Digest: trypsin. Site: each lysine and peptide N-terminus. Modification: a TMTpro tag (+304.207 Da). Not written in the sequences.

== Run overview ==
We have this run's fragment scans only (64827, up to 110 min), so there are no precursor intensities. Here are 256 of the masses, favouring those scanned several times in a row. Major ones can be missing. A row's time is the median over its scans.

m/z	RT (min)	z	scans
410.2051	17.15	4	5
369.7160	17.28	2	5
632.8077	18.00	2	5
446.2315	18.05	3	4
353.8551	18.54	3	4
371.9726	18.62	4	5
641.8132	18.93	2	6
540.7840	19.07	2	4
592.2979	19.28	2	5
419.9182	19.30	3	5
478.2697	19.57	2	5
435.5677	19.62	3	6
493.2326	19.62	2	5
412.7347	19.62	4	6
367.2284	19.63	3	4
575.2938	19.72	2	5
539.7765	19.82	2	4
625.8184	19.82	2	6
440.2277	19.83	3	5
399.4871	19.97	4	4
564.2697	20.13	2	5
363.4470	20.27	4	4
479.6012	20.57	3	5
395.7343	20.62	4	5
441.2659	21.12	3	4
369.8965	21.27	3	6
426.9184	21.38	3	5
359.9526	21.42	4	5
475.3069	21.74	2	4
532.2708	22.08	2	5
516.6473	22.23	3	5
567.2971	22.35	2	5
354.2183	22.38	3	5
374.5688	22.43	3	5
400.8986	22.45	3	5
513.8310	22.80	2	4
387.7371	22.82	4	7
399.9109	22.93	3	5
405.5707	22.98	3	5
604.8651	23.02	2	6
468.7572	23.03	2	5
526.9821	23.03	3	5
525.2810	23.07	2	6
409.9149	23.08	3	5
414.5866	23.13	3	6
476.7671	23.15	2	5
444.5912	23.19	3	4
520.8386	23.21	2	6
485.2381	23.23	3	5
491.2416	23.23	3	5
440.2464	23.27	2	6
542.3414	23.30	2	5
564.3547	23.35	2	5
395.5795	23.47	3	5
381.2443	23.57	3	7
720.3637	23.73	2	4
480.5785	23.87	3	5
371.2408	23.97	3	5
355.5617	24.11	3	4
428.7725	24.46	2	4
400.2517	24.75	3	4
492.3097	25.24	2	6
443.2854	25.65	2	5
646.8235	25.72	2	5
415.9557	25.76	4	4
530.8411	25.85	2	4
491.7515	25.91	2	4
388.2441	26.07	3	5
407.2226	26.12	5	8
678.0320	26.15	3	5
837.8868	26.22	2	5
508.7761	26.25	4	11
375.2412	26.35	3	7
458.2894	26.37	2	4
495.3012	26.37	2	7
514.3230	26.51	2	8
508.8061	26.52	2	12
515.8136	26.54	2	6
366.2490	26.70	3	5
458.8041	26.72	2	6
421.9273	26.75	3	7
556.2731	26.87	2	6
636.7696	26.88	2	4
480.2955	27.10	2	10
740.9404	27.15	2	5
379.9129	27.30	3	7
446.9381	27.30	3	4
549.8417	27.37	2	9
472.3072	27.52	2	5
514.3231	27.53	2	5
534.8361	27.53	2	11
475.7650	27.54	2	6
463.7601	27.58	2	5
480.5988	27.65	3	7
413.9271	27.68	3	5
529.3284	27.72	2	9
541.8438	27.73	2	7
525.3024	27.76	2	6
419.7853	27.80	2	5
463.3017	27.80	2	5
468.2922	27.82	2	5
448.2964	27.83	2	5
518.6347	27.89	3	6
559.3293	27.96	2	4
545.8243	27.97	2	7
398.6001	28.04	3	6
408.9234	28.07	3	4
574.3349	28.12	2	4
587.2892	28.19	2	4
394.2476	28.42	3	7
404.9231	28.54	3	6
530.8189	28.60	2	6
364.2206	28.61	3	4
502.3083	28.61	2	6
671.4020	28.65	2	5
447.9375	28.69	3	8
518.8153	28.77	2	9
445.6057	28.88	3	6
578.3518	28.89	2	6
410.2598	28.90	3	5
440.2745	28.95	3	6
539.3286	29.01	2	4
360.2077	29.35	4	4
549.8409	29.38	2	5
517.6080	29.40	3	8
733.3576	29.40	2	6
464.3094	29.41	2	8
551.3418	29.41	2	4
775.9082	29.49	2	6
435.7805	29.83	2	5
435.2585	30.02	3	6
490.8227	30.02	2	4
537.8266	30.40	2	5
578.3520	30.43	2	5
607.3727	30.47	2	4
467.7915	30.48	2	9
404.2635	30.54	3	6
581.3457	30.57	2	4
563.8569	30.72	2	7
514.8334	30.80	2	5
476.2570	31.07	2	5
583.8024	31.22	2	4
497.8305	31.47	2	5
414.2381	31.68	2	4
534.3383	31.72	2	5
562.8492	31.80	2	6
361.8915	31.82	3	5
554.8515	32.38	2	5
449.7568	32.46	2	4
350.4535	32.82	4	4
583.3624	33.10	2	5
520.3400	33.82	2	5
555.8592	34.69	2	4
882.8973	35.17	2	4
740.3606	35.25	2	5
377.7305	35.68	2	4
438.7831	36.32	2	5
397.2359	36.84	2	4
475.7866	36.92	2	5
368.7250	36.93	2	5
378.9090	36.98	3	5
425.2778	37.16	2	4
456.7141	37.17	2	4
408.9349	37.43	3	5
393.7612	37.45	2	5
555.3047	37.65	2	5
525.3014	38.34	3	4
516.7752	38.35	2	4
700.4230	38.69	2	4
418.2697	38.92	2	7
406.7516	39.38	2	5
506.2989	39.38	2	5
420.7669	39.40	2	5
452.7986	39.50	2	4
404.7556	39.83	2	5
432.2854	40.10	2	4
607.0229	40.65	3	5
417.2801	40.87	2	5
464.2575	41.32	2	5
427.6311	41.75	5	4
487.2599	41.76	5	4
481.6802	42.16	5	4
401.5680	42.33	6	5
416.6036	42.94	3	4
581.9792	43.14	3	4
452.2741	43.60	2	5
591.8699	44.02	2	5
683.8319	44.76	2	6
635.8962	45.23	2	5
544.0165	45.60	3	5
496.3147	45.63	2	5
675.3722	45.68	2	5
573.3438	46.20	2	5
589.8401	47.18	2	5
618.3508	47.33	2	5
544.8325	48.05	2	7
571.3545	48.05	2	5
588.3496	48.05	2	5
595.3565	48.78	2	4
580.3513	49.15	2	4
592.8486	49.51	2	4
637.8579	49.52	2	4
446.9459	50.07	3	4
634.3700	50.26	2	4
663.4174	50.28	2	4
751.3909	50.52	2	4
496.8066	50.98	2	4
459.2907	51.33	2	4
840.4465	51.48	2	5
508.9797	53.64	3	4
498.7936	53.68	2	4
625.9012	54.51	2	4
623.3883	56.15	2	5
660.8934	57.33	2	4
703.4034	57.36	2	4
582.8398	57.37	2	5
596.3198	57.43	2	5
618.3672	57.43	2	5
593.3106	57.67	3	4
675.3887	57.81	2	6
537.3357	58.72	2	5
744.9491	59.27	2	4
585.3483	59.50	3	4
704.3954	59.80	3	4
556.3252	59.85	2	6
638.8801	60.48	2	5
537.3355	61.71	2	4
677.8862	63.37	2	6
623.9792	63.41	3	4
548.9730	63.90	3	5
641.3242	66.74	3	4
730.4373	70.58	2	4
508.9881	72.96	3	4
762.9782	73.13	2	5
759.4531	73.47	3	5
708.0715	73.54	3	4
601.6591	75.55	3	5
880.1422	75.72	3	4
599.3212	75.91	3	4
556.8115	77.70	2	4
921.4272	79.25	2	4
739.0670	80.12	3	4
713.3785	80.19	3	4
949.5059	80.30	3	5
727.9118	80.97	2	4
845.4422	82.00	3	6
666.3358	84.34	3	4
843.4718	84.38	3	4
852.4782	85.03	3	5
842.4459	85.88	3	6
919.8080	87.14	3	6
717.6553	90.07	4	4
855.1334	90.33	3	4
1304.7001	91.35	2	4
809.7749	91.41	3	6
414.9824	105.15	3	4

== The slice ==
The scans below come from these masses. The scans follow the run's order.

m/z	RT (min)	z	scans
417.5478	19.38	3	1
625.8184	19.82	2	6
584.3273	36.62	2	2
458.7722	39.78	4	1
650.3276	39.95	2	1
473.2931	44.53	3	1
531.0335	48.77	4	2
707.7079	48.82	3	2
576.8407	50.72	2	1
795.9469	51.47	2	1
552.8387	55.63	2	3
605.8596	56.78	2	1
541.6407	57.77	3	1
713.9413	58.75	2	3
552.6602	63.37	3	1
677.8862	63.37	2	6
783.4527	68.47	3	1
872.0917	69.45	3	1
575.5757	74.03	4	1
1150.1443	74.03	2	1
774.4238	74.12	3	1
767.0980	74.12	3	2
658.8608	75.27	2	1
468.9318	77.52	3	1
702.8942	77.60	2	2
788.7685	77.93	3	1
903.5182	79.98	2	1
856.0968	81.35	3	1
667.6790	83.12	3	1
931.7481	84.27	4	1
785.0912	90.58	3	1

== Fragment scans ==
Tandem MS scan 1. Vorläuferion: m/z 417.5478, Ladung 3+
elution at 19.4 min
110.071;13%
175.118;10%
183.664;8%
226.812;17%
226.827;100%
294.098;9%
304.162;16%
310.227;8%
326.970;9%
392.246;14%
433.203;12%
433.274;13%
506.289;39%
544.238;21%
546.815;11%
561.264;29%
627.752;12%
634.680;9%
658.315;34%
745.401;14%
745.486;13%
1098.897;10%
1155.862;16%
Best hit: SNSPQEER [0.99]
Peaks accounted for: b2 (506.289) | y5 (658.315) | y4 (561.264) | y4-NH3 (544.238) | y2 (304.162) | b1 (392.246) | y3 (433.203) | y1 (175.118)

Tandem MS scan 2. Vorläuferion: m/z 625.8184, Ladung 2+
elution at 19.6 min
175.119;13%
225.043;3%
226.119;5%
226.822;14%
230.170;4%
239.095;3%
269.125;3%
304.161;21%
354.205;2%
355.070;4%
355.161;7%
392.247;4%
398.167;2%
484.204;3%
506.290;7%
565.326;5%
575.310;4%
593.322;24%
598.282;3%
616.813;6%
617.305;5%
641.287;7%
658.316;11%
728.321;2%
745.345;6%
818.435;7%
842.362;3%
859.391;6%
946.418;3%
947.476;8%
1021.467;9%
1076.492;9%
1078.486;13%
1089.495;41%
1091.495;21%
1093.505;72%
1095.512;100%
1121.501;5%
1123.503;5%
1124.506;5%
The same neutral mass as scan 1, at another charge and at about the same time. Shared peaks include that scan's b1, b2, y1, y2 and y5.
Best hit: SNSPQEER [0.99]
Peaks accounted for: b3 (593.322) | y2 (304.161) | y1 (175.119) | y5 (658.316) | b6 (947.476) | b5 (818.435) | y5-NH3 (641.287) | b2 (506.290) | internal PQE (355.161) | y6 (745.345) | y7 (859.391) | p-H2O 2+ (616.813) | a3 (565.326) | p-NH3 2+ (617.305) | b1 (392.247) | b3-H2O (575.310) | internal PQEE (484.204) | y7-NH3 (842.362) | y6-NH3 (728.321)

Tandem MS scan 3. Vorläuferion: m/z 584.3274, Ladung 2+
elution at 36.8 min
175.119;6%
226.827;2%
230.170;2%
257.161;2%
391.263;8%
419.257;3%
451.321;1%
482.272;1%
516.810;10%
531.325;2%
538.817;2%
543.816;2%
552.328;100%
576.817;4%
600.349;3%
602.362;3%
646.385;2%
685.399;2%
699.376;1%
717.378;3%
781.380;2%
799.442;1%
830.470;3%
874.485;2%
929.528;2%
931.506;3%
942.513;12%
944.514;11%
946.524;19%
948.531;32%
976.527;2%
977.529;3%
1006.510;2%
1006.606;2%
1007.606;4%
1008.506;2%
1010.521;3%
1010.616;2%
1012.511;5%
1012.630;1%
Best hit: NM[+15.9949]AGSLVR [0.90]
Peaks accounted for: p-CH4SO 2+ (552.328) | a1 (391.263) | y1 (175.119) | b6-CH4SO (830.470) | b1 (419.257) | y6 (602.362) | y5 (531.325) | y2-NH3 (257.161) | b5 (781.380) | y7-CH4SO (685.399)

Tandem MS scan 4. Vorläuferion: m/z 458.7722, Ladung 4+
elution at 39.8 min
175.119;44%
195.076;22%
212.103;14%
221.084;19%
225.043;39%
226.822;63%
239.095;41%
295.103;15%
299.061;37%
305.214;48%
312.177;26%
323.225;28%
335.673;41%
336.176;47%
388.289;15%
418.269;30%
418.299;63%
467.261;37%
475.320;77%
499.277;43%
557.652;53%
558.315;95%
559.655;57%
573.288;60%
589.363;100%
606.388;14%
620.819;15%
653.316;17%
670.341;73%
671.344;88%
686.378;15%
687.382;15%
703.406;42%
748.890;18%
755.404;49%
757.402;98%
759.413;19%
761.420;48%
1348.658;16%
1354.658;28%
Best hit: unknown

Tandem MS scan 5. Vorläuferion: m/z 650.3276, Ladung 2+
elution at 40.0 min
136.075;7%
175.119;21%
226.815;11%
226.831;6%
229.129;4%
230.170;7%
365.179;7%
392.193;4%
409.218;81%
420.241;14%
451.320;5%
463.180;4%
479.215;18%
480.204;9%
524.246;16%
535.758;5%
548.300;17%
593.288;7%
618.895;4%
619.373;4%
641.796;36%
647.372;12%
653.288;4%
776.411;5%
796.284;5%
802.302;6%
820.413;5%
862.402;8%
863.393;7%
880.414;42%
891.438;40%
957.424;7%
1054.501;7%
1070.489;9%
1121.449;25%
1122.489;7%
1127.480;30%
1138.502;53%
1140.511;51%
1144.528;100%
Best hit: DQVEDYAR [0.99]
Peaks accounted for: y3 (409.218) | y7 (880.414) | b5 (891.438) | y1 (175.119) | b2 (548.300) | y4 (524.246) | b1 (420.241) | b3 (647.372) | y7-H2O (862.402) | Y immonium (136.075) | y7-NH3 (863.393) | b6 (1054.501) | b4 (776.411) | a3 (619.373) | y5 (653.288) | y2-NH3 (229.129) | y3-NH3 (392.193)

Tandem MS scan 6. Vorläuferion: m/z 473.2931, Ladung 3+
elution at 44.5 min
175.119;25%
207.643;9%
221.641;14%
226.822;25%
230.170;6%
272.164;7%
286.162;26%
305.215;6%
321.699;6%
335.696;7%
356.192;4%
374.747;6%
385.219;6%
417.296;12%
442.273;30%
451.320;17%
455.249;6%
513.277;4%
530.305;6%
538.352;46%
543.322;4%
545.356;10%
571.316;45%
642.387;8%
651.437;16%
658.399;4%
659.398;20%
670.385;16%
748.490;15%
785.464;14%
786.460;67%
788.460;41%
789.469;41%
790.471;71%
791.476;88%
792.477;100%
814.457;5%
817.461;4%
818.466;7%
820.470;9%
Best hit: HEVPLSK [0.99]
Peaks accounted for: y2 (538.352) | b2 (571.316) | b1 (442.273) | b2 2+ (286.162) | y1 (451.320) | y3 (651.437) | b3 (670.385) | y4 (748.490) | b1 2+ (221.641) | a3 (642.387) | b3 2+ (335.696) | tag ion (305.215) | y4 2+ (374.747) | a2 (543.322)

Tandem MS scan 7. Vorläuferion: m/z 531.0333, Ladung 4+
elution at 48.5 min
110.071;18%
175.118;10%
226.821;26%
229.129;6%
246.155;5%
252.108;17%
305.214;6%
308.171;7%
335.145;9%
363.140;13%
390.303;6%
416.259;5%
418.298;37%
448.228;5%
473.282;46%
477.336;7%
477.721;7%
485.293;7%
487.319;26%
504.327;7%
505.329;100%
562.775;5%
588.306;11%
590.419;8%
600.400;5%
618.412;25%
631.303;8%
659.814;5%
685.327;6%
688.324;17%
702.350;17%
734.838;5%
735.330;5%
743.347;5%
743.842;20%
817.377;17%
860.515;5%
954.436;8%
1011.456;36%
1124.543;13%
Best hit: LSIQGGHLGHDNN[+0.9840]GGIAR [0.99]
Peaks accounted for: b2 (505.329) | y5 (473.282) | b1 (418.298) | y10 (1011.456) | b2-H2O (487.319) | b3 (618.412) | y15-NH3 2+ (743.842) | H immonium (110.071) | y14 2+ (688.324) | y8 (817.377) | internal GGH (252.108) | y7 (702.350) | y11 (1124.543) | y6 (588.306) | y1 (175.118) | a3 (590.419) | y9 (954.436) | y12 2+ (631.303) | internal GHL (308.171) | a2 (477.336) | y9 2+ (477.721) | tag ion (305.214) | y7-NH3 (685.327) | a1 (390.303) | y2-NH3 (229.129) | b6 (860.515) | y4 (416.259) | y15-H2O 2+ (743.347) | y2 (246.155) | y11 2+ (562.775) | b3-H2O (600.400) | y13 2+ (659.814)

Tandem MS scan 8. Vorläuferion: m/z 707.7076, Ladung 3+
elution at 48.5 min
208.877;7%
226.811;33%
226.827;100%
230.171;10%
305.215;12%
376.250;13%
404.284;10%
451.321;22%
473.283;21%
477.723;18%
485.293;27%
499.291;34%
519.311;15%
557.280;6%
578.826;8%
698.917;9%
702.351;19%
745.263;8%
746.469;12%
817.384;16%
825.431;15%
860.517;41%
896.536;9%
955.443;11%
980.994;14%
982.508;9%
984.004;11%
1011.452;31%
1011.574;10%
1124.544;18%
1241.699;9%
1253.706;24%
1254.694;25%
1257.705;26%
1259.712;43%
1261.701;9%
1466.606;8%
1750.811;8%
The same neutral mass as scan 7, at another charge and at about the same time. Shared peaks include scan 7's b6, y5, y7, y8, y9 2+, y10 and y11.
Best hit: LSIQGGHLGHDNN[+0.9840]GGIAR [0.85]
Peaks accounted for: b6 (860.517) | b7 2+ (499.291) | y10 (1011.452) | y5 (473.283) | y7 (702.351) | y11 (1124.544) | y9 2+ (477.723) | y8 (817.384) | tag ion (305.215) | b4 (746.469)

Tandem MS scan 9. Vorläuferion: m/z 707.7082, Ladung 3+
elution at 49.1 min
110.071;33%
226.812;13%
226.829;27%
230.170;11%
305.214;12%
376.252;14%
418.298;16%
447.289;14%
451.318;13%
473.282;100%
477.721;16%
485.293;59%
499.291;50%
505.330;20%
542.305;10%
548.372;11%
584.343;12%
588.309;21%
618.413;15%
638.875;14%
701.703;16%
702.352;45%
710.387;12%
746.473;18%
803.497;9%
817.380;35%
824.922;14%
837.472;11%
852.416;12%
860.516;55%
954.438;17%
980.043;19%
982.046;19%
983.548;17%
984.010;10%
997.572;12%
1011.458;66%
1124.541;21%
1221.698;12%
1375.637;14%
The same neutral mass as scan 7, in a different charge state. The peaks in common include that scan's y5, y6, y7, y8, y9, y9 2+, y10 and y11.
Best hit: LSIQGGHLGHDNN[+0.9840]GGIAR [0.99]
Peaks accounted for: y5 (473.282) | y10 (1011.458) | b6 (860.516) | b7 2+ (499.291) | y7 (702.352) | y8 (817.380) | H immonium (110.071) | y6 (588.309) | y11 (1124.541) | b2 (505.330) | b4 (746.473) | y9 (954.438) | y9 2+ (477.721) | p-H2O 3+ (701.703) | b1 (418.298) | b3 (618.413) | y14 (1375.637) | b13 2+ (824.922) | b7 (997.572) | y17 2+ (852.416) | b9 2+ (584.343) | b11 2+ (710.387) | tag ion (305.214) | b5 (803.497)

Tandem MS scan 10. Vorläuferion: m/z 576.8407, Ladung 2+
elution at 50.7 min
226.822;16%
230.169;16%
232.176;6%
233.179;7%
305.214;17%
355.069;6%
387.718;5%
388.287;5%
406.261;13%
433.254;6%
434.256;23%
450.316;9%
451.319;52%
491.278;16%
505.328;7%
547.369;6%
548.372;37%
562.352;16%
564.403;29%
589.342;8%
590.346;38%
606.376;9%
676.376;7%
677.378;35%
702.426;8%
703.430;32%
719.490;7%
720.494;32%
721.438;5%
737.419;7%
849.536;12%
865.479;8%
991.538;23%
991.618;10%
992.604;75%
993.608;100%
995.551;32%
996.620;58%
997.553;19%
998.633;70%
Best hit: TVTMQIR [0.90]
Peaks accounted for: tag ion (305.214) | b1 (406.261) | b3 (606.376) | b5 (865.479) | b2 (505.328) | b4 (737.419)

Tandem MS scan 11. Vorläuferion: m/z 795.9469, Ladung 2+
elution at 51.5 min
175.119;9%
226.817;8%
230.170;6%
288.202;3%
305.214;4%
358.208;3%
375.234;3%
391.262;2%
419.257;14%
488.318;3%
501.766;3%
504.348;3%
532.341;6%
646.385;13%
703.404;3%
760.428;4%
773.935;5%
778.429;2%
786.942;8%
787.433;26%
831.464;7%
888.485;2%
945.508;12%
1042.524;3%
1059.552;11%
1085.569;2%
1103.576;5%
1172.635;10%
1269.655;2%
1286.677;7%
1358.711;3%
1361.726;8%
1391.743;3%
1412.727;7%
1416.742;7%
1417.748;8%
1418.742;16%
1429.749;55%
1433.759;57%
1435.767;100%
Best hit: NLNGQNGTISLR [0.99]
Peaks accounted for: p-NH3 2+ (787.433) | b1 (419.257) | b3 (646.385) | b6 (945.508) | y10 (1059.552) | y11 (1172.635) | y1 (175.119) | p-H2O 2+ (786.942) | b5 (831.464) | b2 (532.341) | b8 (1103.576) | y7 (760.428) | tag ion (305.214) | y2 (288.202) | a2 (504.348) | b4 (703.404) | y10-NH3 (1042.524) | y3-NH3 (358.208) | y4 (488.318) | y3 (375.234) | b8-H2O (1085.569) | y8 (888.485) | a1 (391.262)

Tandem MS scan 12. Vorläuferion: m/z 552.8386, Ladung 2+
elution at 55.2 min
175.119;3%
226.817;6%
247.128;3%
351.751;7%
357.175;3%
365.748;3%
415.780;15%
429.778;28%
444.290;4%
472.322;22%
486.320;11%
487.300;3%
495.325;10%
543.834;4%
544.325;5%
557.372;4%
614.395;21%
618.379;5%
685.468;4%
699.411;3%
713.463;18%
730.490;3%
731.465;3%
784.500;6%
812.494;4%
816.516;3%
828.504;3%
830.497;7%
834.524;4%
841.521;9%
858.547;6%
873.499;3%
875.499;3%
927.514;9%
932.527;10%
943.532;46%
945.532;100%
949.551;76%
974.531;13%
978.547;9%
Best hit: RLGVQLD [0.75]
Peaks accounted for: b5 2+ (429.778) | b3-NH3 (614.395) | b4-NH3 (713.463) | b6 2+ (486.320) | b5-NH3 (841.521) | b5 (858.547) | p-NH3 2+ (544.325) | p-H2O 2+ (543.834) | b2-NH3 (557.372) | y3-H2O (357.175) | b4 2+ (365.748) | b4 (730.490) | y2 (247.128)

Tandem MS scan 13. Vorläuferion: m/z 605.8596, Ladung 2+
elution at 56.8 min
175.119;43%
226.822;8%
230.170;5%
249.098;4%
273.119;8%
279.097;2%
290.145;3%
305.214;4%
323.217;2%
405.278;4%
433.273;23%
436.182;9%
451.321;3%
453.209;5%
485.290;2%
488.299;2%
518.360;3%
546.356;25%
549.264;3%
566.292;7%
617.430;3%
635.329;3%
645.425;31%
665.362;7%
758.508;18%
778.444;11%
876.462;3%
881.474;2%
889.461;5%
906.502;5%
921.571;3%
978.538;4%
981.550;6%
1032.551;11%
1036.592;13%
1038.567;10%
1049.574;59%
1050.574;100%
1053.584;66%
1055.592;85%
Best hit: QIVLYDR [0.99]
Peaks accounted for: y1 (175.119) | b3 (645.425) | b2 (546.356) | b1 (433.273) | b4 (758.508) | b6 (1036.592) | y6 (778.444) | y3-NH3 (436.182) | y2-NH3 (273.119) | y4 (566.292) | y5 (665.362) | y3 (453.209) | a1 (405.278) | tag ion (305.214) | y4-NH3 (549.264) | a2 (518.360) | y2 (290.145) | b5 (921.571) | a3 (617.430)

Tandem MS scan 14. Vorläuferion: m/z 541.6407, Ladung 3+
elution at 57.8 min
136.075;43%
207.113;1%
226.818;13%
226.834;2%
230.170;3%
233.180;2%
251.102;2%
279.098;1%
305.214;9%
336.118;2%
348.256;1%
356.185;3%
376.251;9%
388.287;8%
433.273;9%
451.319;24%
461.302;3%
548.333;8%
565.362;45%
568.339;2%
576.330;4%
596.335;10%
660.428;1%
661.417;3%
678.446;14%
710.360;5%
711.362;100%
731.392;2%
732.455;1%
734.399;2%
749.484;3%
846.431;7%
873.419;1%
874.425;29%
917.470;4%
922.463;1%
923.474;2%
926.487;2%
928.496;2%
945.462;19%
Best hit: AGYDYALNK [0.99]
Peaks accounted for: b4 (711.362) | y2 (565.362) | Y immonium (136.075) | b5 (874.425) | y1 (451.319) | b6 (945.462) | y3 (678.446) | b3 (596.335) | b2 (433.273) | b1 (376.251) | tag ion (305.214) | y2-NH3 (548.333) | a5 (846.431) | a6 (917.470) | y3-NH3 (661.417) | y4 (749.484) | internal YD-CO (251.102) | a3 (568.339) | internal GYD (336.118) | y4-NH3 (732.455) | internal YD (279.098) | a1 (348.256)

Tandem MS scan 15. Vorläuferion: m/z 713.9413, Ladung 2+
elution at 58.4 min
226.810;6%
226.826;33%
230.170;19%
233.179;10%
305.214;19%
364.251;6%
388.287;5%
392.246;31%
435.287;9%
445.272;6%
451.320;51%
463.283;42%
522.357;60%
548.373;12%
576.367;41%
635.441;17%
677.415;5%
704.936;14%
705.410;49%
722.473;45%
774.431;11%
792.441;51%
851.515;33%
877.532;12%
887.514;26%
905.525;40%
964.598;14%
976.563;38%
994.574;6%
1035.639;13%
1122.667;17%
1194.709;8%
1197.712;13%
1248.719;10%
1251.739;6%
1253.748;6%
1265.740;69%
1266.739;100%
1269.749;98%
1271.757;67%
Best hit: SAIESIAK [0.99]
Peaks accounted for: y2 (522.357) | y1 (451.320) | b5 (792.441) | b4 (705.410) | y4 (722.473) | b2 (463.283) | b3 (576.367) | b6 (905.525) | b7 (976.563) | y5 (851.515) | b1 (392.246) | b6-H2O (887.514) | tag ion (305.214) | y3 (635.441) | y6 (964.598) | p-H2O 2+ (704.936) | y7 (1035.639) | a6 (877.532) | a3 (548.373) | b5-H2O (774.431) | a2 (435.287) | b2-H2O (445.272) | a1 (364.251) | a4 (677.415)

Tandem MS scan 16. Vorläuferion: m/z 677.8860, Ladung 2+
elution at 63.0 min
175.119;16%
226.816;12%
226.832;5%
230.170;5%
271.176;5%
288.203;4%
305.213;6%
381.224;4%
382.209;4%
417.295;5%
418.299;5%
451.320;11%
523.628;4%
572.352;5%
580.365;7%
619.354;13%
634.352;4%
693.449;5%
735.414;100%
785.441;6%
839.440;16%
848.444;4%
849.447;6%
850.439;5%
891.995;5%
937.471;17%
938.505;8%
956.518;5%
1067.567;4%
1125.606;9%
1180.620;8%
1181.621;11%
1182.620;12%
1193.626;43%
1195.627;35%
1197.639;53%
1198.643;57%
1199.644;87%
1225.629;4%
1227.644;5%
Best hit: LSDYGVQLR [0.99]
Peaks accounted for: y6 (735.414) | y8 (937.471) | y1 (175.119) | tag ion (305.213) | y7 (850.439) | b1 (418.299) | y2-NH3 (271.176) | y5 (572.352) | b7 (1067.567) | y2 (288.203)

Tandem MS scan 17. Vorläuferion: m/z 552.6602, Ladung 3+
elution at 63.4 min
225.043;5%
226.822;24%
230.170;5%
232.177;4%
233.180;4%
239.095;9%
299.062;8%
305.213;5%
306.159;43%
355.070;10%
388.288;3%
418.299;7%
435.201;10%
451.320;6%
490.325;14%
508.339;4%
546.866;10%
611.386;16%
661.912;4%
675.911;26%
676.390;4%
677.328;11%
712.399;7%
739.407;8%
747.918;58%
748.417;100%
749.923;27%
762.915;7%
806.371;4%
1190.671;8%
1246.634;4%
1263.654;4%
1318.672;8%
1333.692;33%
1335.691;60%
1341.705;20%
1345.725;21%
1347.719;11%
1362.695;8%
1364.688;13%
Best hit: LKELEEMR [0.99]
Peaks accounted for: y2 (306.159) | b6 2+ (675.911) | b5 2+ (611.386) | b3 2+ (490.325) | y5 (677.328) | y3 (435.201) | b4 2+ (546.866) | b1 (418.299) | tag ion (305.213) | y6 (806.371)

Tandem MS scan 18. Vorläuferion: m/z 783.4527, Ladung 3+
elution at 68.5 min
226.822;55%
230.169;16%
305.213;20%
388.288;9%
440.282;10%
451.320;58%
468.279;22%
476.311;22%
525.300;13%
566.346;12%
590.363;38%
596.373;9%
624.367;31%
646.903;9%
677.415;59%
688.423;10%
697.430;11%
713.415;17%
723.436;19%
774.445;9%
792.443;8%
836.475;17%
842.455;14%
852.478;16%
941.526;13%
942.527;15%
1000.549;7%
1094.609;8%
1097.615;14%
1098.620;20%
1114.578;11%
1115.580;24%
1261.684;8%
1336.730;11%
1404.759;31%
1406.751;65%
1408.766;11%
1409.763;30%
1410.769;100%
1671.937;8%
Best hit: KVDIDITYDPEK [0.99]
Peaks accounted for: y3 (677.415) | y1 (451.320) | b5 2+ (590.363) | b3 2+ (476.311) | tag ion (305.213) | b9 2+ (836.475) | b7 2+ (697.430) | b7-H2O 2+ (688.423) | b6 2+ (646.903) | y4 (792.443) | b9 (1671.937)
Probably mixed in: YGVVEFDK (2+, m/z 782.94): b2 (525.300) | y2 (566.346) | b3 (624.367) | y3 (713.415) | b4 (723.436) | y4 (842.455) | b5 (852.478) | y5 (941.526) | y7 (1097.615) | b7 (1114.578)

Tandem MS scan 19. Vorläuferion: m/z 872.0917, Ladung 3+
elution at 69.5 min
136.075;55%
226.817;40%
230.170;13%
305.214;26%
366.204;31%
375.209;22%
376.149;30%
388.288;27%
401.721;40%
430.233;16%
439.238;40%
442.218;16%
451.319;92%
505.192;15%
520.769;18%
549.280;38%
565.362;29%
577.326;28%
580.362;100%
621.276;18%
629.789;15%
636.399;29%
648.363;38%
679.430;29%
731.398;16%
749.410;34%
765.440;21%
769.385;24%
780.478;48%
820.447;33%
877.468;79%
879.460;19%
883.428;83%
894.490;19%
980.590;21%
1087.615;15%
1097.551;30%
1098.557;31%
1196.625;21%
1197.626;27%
Best hit: W[+31.9898]VM[+15.9949]NPYDEYAVEEANK [0.40]
Peaks accounted for: y1 (451.319) | b4 (883.428) | Y immonium (136.075) | internal PYD (376.149) | y2 (565.362) | y3 (636.399) | tag ion (305.214) | b3 (769.385) | y4 (765.440) | y5 (894.490) | internal PYDE (505.192)

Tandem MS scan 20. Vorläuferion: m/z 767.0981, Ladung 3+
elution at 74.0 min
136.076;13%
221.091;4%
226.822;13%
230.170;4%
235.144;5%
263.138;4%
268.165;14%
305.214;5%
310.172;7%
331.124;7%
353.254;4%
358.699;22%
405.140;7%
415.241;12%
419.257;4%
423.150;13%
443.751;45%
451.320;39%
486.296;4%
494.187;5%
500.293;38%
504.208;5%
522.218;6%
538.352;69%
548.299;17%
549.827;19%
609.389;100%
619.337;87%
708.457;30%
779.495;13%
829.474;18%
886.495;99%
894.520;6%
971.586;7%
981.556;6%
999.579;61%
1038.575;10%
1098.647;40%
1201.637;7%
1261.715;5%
Best hit: NEAPLGIVYGSDAVASK [0.99]
Peaks accounted for: y3 (609.389) | b6 (886.495) | b3 (619.337) | y2 (538.352) | b7 (999.579) | b8 (1098.647) | y1 (451.320) | y4 (708.457) | b5 (829.474) | b2 (548.299) | internal PLG (268.165) | internal YGSD (423.150) | Y immonium (136.076) | y5 (779.495) | y8 (1038.575) | a7 (971.586) | internal GSDA (331.124) | y9 (1201.637) | y7 (981.556) | y6 (894.520) | b9 (1261.715) | tag ion (305.214) | internal VY-CO (235.144) | internal VY (263.138) | b1 (419.257) | internal YG (221.091)

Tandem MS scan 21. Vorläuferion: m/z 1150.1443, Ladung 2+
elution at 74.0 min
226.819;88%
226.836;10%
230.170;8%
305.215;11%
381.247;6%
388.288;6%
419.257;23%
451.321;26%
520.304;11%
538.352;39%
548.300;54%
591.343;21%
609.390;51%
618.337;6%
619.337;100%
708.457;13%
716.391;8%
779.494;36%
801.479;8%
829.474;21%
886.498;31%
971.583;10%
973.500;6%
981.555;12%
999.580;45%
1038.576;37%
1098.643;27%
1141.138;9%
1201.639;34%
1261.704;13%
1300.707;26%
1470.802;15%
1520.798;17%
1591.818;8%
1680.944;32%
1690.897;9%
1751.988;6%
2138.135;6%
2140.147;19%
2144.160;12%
Same neutral mass as scan 20, at another charge and at about the same time. Recurring here: scan 20's y1, y2, y3, y4, y5, y7, y8 and y9.
Best hit: NEAPLGIVYGSDAVASK [0.99]
Peaks accounted for: b3 (619.337) | b2 (548.300) | y3 (609.390) | b7 (999.580) | y2 (538.352) | y8 (1038.576) | y5 (779.494) | y9 (1201.639) | y14 (1680.944) | b6 (886.498) | b8 (1098.643) | y10 (1300.707) | y1 (451.321) | b1 (419.257) | a3 (591.343) | b5 (829.474) | b12 (1520.798) | y12 (1470.802) | b9 (1261.704) | y4 (708.457) | y7 (981.555) | tag ion (305.215) | a2 (520.304) | a7 (971.583) | b14 (1690.897) | p-H2O 2+ (1141.138) | b13 (1591.818) | b4 (716.391) | a5 (801.479) | internal PLGI (381.247) | y15 (1751.988)

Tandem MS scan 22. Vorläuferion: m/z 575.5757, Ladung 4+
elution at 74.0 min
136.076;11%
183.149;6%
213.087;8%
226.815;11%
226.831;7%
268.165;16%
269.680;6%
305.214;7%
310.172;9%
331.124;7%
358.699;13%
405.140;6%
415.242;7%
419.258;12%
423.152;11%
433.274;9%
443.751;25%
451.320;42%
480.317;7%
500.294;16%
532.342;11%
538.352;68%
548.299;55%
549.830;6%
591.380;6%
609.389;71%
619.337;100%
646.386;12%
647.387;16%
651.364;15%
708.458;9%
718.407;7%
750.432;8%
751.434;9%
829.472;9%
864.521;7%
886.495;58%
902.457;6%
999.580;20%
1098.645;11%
The same neutral mass as scan 21, in a different charge state and at about the same time. Shared peaks include scan 21's b5, b6, b7, b8, y1, y2, y3 and y4.
Best hit: NEAPLGIVYGSDAVASK [0.99]
Peaks accounted for: b3 (619.337) | y3 (609.389) | y2 (538.352) | b6 (886.495) | b2 (548.299) | y1 (451.320) | b7 (999.580) | internal PLG (268.165) | b1 (419.258) | internal YGSD (423.152) | b8 (1098.645) | Y immonium (136.076) | b5 (829.472) | y4 (708.458) | internal GSDA (331.124) | tag ion (305.214) | internal PLGIV (480.317) | y3-H2O (591.380) | y2 2+ (269.680)

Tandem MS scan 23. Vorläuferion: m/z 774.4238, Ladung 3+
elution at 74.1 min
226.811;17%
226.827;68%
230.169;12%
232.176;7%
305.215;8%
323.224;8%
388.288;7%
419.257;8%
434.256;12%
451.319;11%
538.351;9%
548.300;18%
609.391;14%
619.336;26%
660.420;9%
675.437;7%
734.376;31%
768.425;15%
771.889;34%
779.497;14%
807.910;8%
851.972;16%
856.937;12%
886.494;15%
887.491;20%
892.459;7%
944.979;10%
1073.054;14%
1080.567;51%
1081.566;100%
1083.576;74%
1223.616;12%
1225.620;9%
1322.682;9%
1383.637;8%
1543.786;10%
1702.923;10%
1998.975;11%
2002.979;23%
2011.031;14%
Compared with scan 21, the neutral mass is about 21.98 Da heavier. Recurring here: scan 21's b1, b2, b3, b6, y1, y2, y3 and y5. Shifted by that mass: that scan's y9 to 1223.616, y10 to 1322.682, y14 to 1702.923.
Best hit: NEAPLGIVYGSDAVASK, carrying a sodium ion in place of a proton (+21.982 Da) at an undetermined site [0.90]
Peaks accounted for: b3 (619.336) | y15 2+ (887.491) | b2 (548.300) | y14 2+ (851.972) | b6 (886.494) | p-H2O 3+ (768.425) | y5 (779.497) | y3 (609.391) | y9 (1223.616) | y1 (451.319) | y14 (1702.923) | y2 (538.351) | y10 (1322.682) | b1 (419.257) | tag ion (305.215)

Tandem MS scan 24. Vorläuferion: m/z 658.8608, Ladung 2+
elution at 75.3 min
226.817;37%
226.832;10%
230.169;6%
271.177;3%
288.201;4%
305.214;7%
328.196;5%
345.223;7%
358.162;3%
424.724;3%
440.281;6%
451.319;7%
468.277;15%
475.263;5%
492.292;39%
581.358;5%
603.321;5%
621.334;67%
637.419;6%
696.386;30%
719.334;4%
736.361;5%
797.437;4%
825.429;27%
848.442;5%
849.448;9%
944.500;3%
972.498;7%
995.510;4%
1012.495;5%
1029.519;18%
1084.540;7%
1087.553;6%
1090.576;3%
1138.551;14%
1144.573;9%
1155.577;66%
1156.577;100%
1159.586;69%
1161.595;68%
Best hit: YLDEFGIR [0.99]
Peaks accounted for: y5 (621.334) | y4 (492.292) | b3 (696.386) | b4 (825.429) | b6 (1029.519) | b1 (468.277) | y7 (849.448) | b5 (972.498) | y3 (345.223) | tag ion (305.214) | a1 (440.281) | b2 (581.358) | y4-NH3 (475.263) | y3-NH3 (328.196) | y5-H2O (603.321) | y6 (736.361) | y2 (288.201) | a4 (797.437) | y6-NH3 (719.334) | a5 (944.500) | y2-NH3 (271.177) | internal LDE (358.162)

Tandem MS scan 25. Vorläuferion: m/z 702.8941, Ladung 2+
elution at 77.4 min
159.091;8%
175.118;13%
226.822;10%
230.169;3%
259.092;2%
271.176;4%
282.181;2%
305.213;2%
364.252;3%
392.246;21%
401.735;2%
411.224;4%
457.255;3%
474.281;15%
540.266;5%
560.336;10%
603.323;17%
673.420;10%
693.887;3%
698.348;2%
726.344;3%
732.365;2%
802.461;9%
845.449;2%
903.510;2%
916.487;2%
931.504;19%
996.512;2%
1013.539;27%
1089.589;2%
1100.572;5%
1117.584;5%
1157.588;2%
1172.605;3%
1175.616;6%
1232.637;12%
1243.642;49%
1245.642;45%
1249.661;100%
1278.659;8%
Best hit: SPAIEEWLR [0.99]
Peaks accounted for: y8 (1013.539) | b1 (392.246) | b6 (931.504) | y4 (603.323) | y3 (474.281) | y1 (175.118) | b4 (673.420) | b3 (560.336) | b5 (802.461) | W immonium (159.091) | b7 (1117.584) | internal PAIEE (540.266) | internal PAIE (411.224) | y2-NH3 (271.176) | y3-NH3 (457.255) | a1 (364.252) | internal PAIEEW (726.344) | p-H2O 2+ (693.887) | tag ion (305.213) | a7 (1089.589) | y5 (732.365) | y8-NH3 (996.512) | y7 (916.487) | internal PAI (282.181) | a6 (903.510) | y6 (845.449)

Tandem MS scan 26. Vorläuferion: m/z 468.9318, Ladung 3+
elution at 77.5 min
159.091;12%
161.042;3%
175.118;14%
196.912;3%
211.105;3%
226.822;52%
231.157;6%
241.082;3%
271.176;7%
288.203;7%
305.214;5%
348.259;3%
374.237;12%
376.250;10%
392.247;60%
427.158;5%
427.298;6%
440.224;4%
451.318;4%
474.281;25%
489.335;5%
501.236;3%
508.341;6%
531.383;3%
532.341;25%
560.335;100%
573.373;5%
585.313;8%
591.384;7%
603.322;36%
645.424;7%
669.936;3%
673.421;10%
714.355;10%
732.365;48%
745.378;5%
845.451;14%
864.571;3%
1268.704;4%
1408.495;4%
Same neutral mass as scan 25, in a different charge state and at about the same time. Recurring here: scan 25's b1, b3, b4, y1, y3, y4, y5 and y6.
Best hit: SPAIEEWLR [0.99]
Peaks accounted for: b3 (560.335) | b1 (392.247) | y5 (732.365) | y4 (603.322) | a3 (532.341) | y3 (474.281) | y1 (175.118) | y6 (845.451) | W immonium (159.091) | y5-H2O (714.355) | b4 (673.421) | y4-H2O (585.313) | y2 (288.203) | a4 (645.424) | y2-NH3 (271.176) | tag ion (305.214)

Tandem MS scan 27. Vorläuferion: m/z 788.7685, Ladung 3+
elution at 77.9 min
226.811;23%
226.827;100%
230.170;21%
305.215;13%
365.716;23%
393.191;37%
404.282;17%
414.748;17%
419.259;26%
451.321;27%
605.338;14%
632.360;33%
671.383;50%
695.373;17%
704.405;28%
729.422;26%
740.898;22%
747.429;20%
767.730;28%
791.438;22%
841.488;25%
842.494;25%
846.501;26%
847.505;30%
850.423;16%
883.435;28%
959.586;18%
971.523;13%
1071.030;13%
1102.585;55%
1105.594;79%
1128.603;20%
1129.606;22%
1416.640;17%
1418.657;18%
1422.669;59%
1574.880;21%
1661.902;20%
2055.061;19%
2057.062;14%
Best hit: VAGQSVIFEGTEGLPAQISR picked at isotope +1 [0.90]
Peaks accounted for: y6 (671.383) | b6 M+1 (847.505) | b5-H2O (729.422) | b6 (846.501) | y8 M+1 (842.494) | y8 (841.488) | y11 M+1 (1129.606) | y11 (1128.603) | b5 (747.429) | b7 (959.586) | b1 (404.282) | tag ion (305.215)

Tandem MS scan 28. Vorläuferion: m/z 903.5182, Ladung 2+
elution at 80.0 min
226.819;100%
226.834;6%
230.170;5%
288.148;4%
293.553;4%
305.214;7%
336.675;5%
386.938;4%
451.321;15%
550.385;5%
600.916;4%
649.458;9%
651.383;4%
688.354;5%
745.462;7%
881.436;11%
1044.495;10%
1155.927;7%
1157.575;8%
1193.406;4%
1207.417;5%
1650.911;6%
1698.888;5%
Best hit: DGGFAEYIVVK [0.99]
Peaks accounted for: y1 (451.321) | b6 (881.436) | b7 (1044.495) | y3 (649.458) | b8 (1157.575) | tag ion (305.214) | y2 (550.385)

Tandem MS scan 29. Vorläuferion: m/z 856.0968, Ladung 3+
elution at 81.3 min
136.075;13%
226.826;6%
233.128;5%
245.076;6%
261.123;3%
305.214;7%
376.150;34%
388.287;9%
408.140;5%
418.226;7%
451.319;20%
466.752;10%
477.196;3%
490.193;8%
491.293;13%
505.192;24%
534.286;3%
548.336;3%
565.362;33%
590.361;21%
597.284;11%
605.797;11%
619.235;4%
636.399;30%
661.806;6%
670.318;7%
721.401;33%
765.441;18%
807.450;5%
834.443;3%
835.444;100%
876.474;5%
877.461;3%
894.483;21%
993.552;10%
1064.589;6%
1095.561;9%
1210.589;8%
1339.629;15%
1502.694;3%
Best hit: WVMNPYDEYAVEEANK [0.99]
Peaks accounted for: b4 (835.444) | internal PYD (376.150) | y2 (565.362) | b3 (721.401) | y3 (636.399) | internal PYDE (505.192) | b2 (590.361) | y5 (894.483) | y1 (451.319) | y4 (765.441) | b8 (1339.629) | b1 (491.293) | Y immonium (136.075) | y6 (993.552) | b6 (1095.561) | b7 (1210.589) | internal NPYD (490.193) | tag ion (305.214) | internal DE (245.076) | y7 (1064.589) | internal PY-CO (233.128) | a4 (807.450) | internal YDE (408.140) | y5-H2O (876.474) | y5-NH3 (877.461) | internal PY (261.123) | y2-NH3 (548.336) | b9 (1502.694)

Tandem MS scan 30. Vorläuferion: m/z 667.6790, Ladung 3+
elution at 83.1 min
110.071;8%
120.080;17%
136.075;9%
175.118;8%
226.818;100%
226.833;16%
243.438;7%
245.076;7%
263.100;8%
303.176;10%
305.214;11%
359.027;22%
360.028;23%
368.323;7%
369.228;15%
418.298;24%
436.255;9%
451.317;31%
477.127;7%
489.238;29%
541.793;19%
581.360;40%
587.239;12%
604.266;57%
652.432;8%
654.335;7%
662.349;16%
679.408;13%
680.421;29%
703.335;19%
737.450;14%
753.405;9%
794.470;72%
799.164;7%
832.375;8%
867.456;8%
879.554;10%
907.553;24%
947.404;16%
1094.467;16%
Best hit: LYVGGIFDEVN[+0.9840]GEQR [0.99]
Peaks accounted for: b5 (794.470) | y5 (604.266) | b2 (581.360) | y4 (489.238) | b3 (680.421) | b6 (907.553) | b1 (418.298) | y6 (703.335) | F immonium (120.080) | y8 (947.404) | y9 (1094.467) | b4 (737.450) | y5-NH3 (587.239) | tag ion (305.214) | y2 (303.176) | a6 (879.554) | Y immonium (136.075) | y7 (832.375) | y1 (175.118) | internal FD (263.100) | a3 (652.432) | internal DE (245.076)

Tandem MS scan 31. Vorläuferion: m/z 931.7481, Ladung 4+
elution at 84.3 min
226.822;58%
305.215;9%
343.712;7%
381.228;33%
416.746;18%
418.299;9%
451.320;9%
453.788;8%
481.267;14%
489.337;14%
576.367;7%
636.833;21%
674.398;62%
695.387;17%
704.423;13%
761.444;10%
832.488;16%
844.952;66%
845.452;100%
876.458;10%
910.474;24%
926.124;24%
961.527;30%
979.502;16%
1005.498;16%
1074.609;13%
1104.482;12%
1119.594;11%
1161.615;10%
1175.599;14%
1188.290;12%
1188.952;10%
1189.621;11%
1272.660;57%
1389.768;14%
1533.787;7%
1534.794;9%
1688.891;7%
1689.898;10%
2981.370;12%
Best hit: LASQGAELGTAN[+0.9840]GKGDASTLPGIESDPFAALR [0.75]
Peaks accounted for: y6 (674.398) | y12 (1272.660) | b7 (961.527) | y12 2+ (636.833) | b6 (832.488) | y9 (1005.498) | b2 (489.337) | y11 (1175.599) | b8 (1074.609) | b4 (704.423) | b18 2+ (1119.594) | y8 (876.458) | b19-NH3 2+ (1161.615) | b5 (761.444) | tag ion (305.215) | b1 (418.299) | b3 (576.367)

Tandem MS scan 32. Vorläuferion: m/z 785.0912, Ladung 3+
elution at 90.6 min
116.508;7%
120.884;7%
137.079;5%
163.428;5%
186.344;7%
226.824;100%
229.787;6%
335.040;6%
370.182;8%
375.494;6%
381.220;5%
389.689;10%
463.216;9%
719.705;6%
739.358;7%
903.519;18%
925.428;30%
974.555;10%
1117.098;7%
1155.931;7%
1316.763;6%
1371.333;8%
Best hit: DM[+15.9949]ATGEIEVLASSLTIINR [0.60]
Peaks accounted for: b6 (925.428) | y8 (903.519) | y9 (974.555) | b4 (739.358)

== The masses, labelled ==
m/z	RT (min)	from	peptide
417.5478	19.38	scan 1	SNSPQEER
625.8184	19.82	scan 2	SNSPQEER
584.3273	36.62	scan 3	NM[+15.9949]AGSLVR
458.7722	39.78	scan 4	unassigned
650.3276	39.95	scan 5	DQVEDYAR
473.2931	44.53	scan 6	HEVPLSK
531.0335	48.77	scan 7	LSIQGGHLGHDNN[+0.9840]GGIAR
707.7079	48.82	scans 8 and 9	LSIQGGHLGHDNN[+0.9840]GGIAR
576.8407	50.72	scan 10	TVTMQIR
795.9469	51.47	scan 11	NLNGQNGTISLR
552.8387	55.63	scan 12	RLGVQLD (uncertain)
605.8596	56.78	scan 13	QIVLYDR
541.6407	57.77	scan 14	AGYDYALNK
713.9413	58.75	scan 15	SAIESIAK
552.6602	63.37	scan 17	LKELEEMR
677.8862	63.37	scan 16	LSDYGVQLR
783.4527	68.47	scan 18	KVDIDITYDPEK
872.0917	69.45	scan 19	W[+31.9898]VM[+15.9949]NPYDEYAVEEANK (only a guess)
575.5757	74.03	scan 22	NEAPLGIVYGSDAVASK
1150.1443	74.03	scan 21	NEAPLGIVYGSDAVASK
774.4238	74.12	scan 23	NEAPLGIVYGSDAVASK with a sodium ion in place of a proton (+21.982 Da); the site is not settled
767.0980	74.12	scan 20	NEAPLGIVYGSDAVASK
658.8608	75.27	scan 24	YLDEFGIR
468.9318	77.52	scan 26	SPAIEEWLR
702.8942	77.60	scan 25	SPAIEEWLR
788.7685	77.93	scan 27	VAGQSVIFEGTEGLPAQISR picked at isotope +1
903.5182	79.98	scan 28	DGGFAEYIVVK
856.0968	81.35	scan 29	WVMNPYDEYAVEEANK
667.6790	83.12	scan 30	LYVGGIFDEVN[+0.9840]GEQR
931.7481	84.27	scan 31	LASQGAELGTAN[+0.9840]GKGDASTLPGIESDPFAALR (uncertain)
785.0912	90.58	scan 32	DM[+15.9949]ATGEIEVLASSLTIINR (uncertain)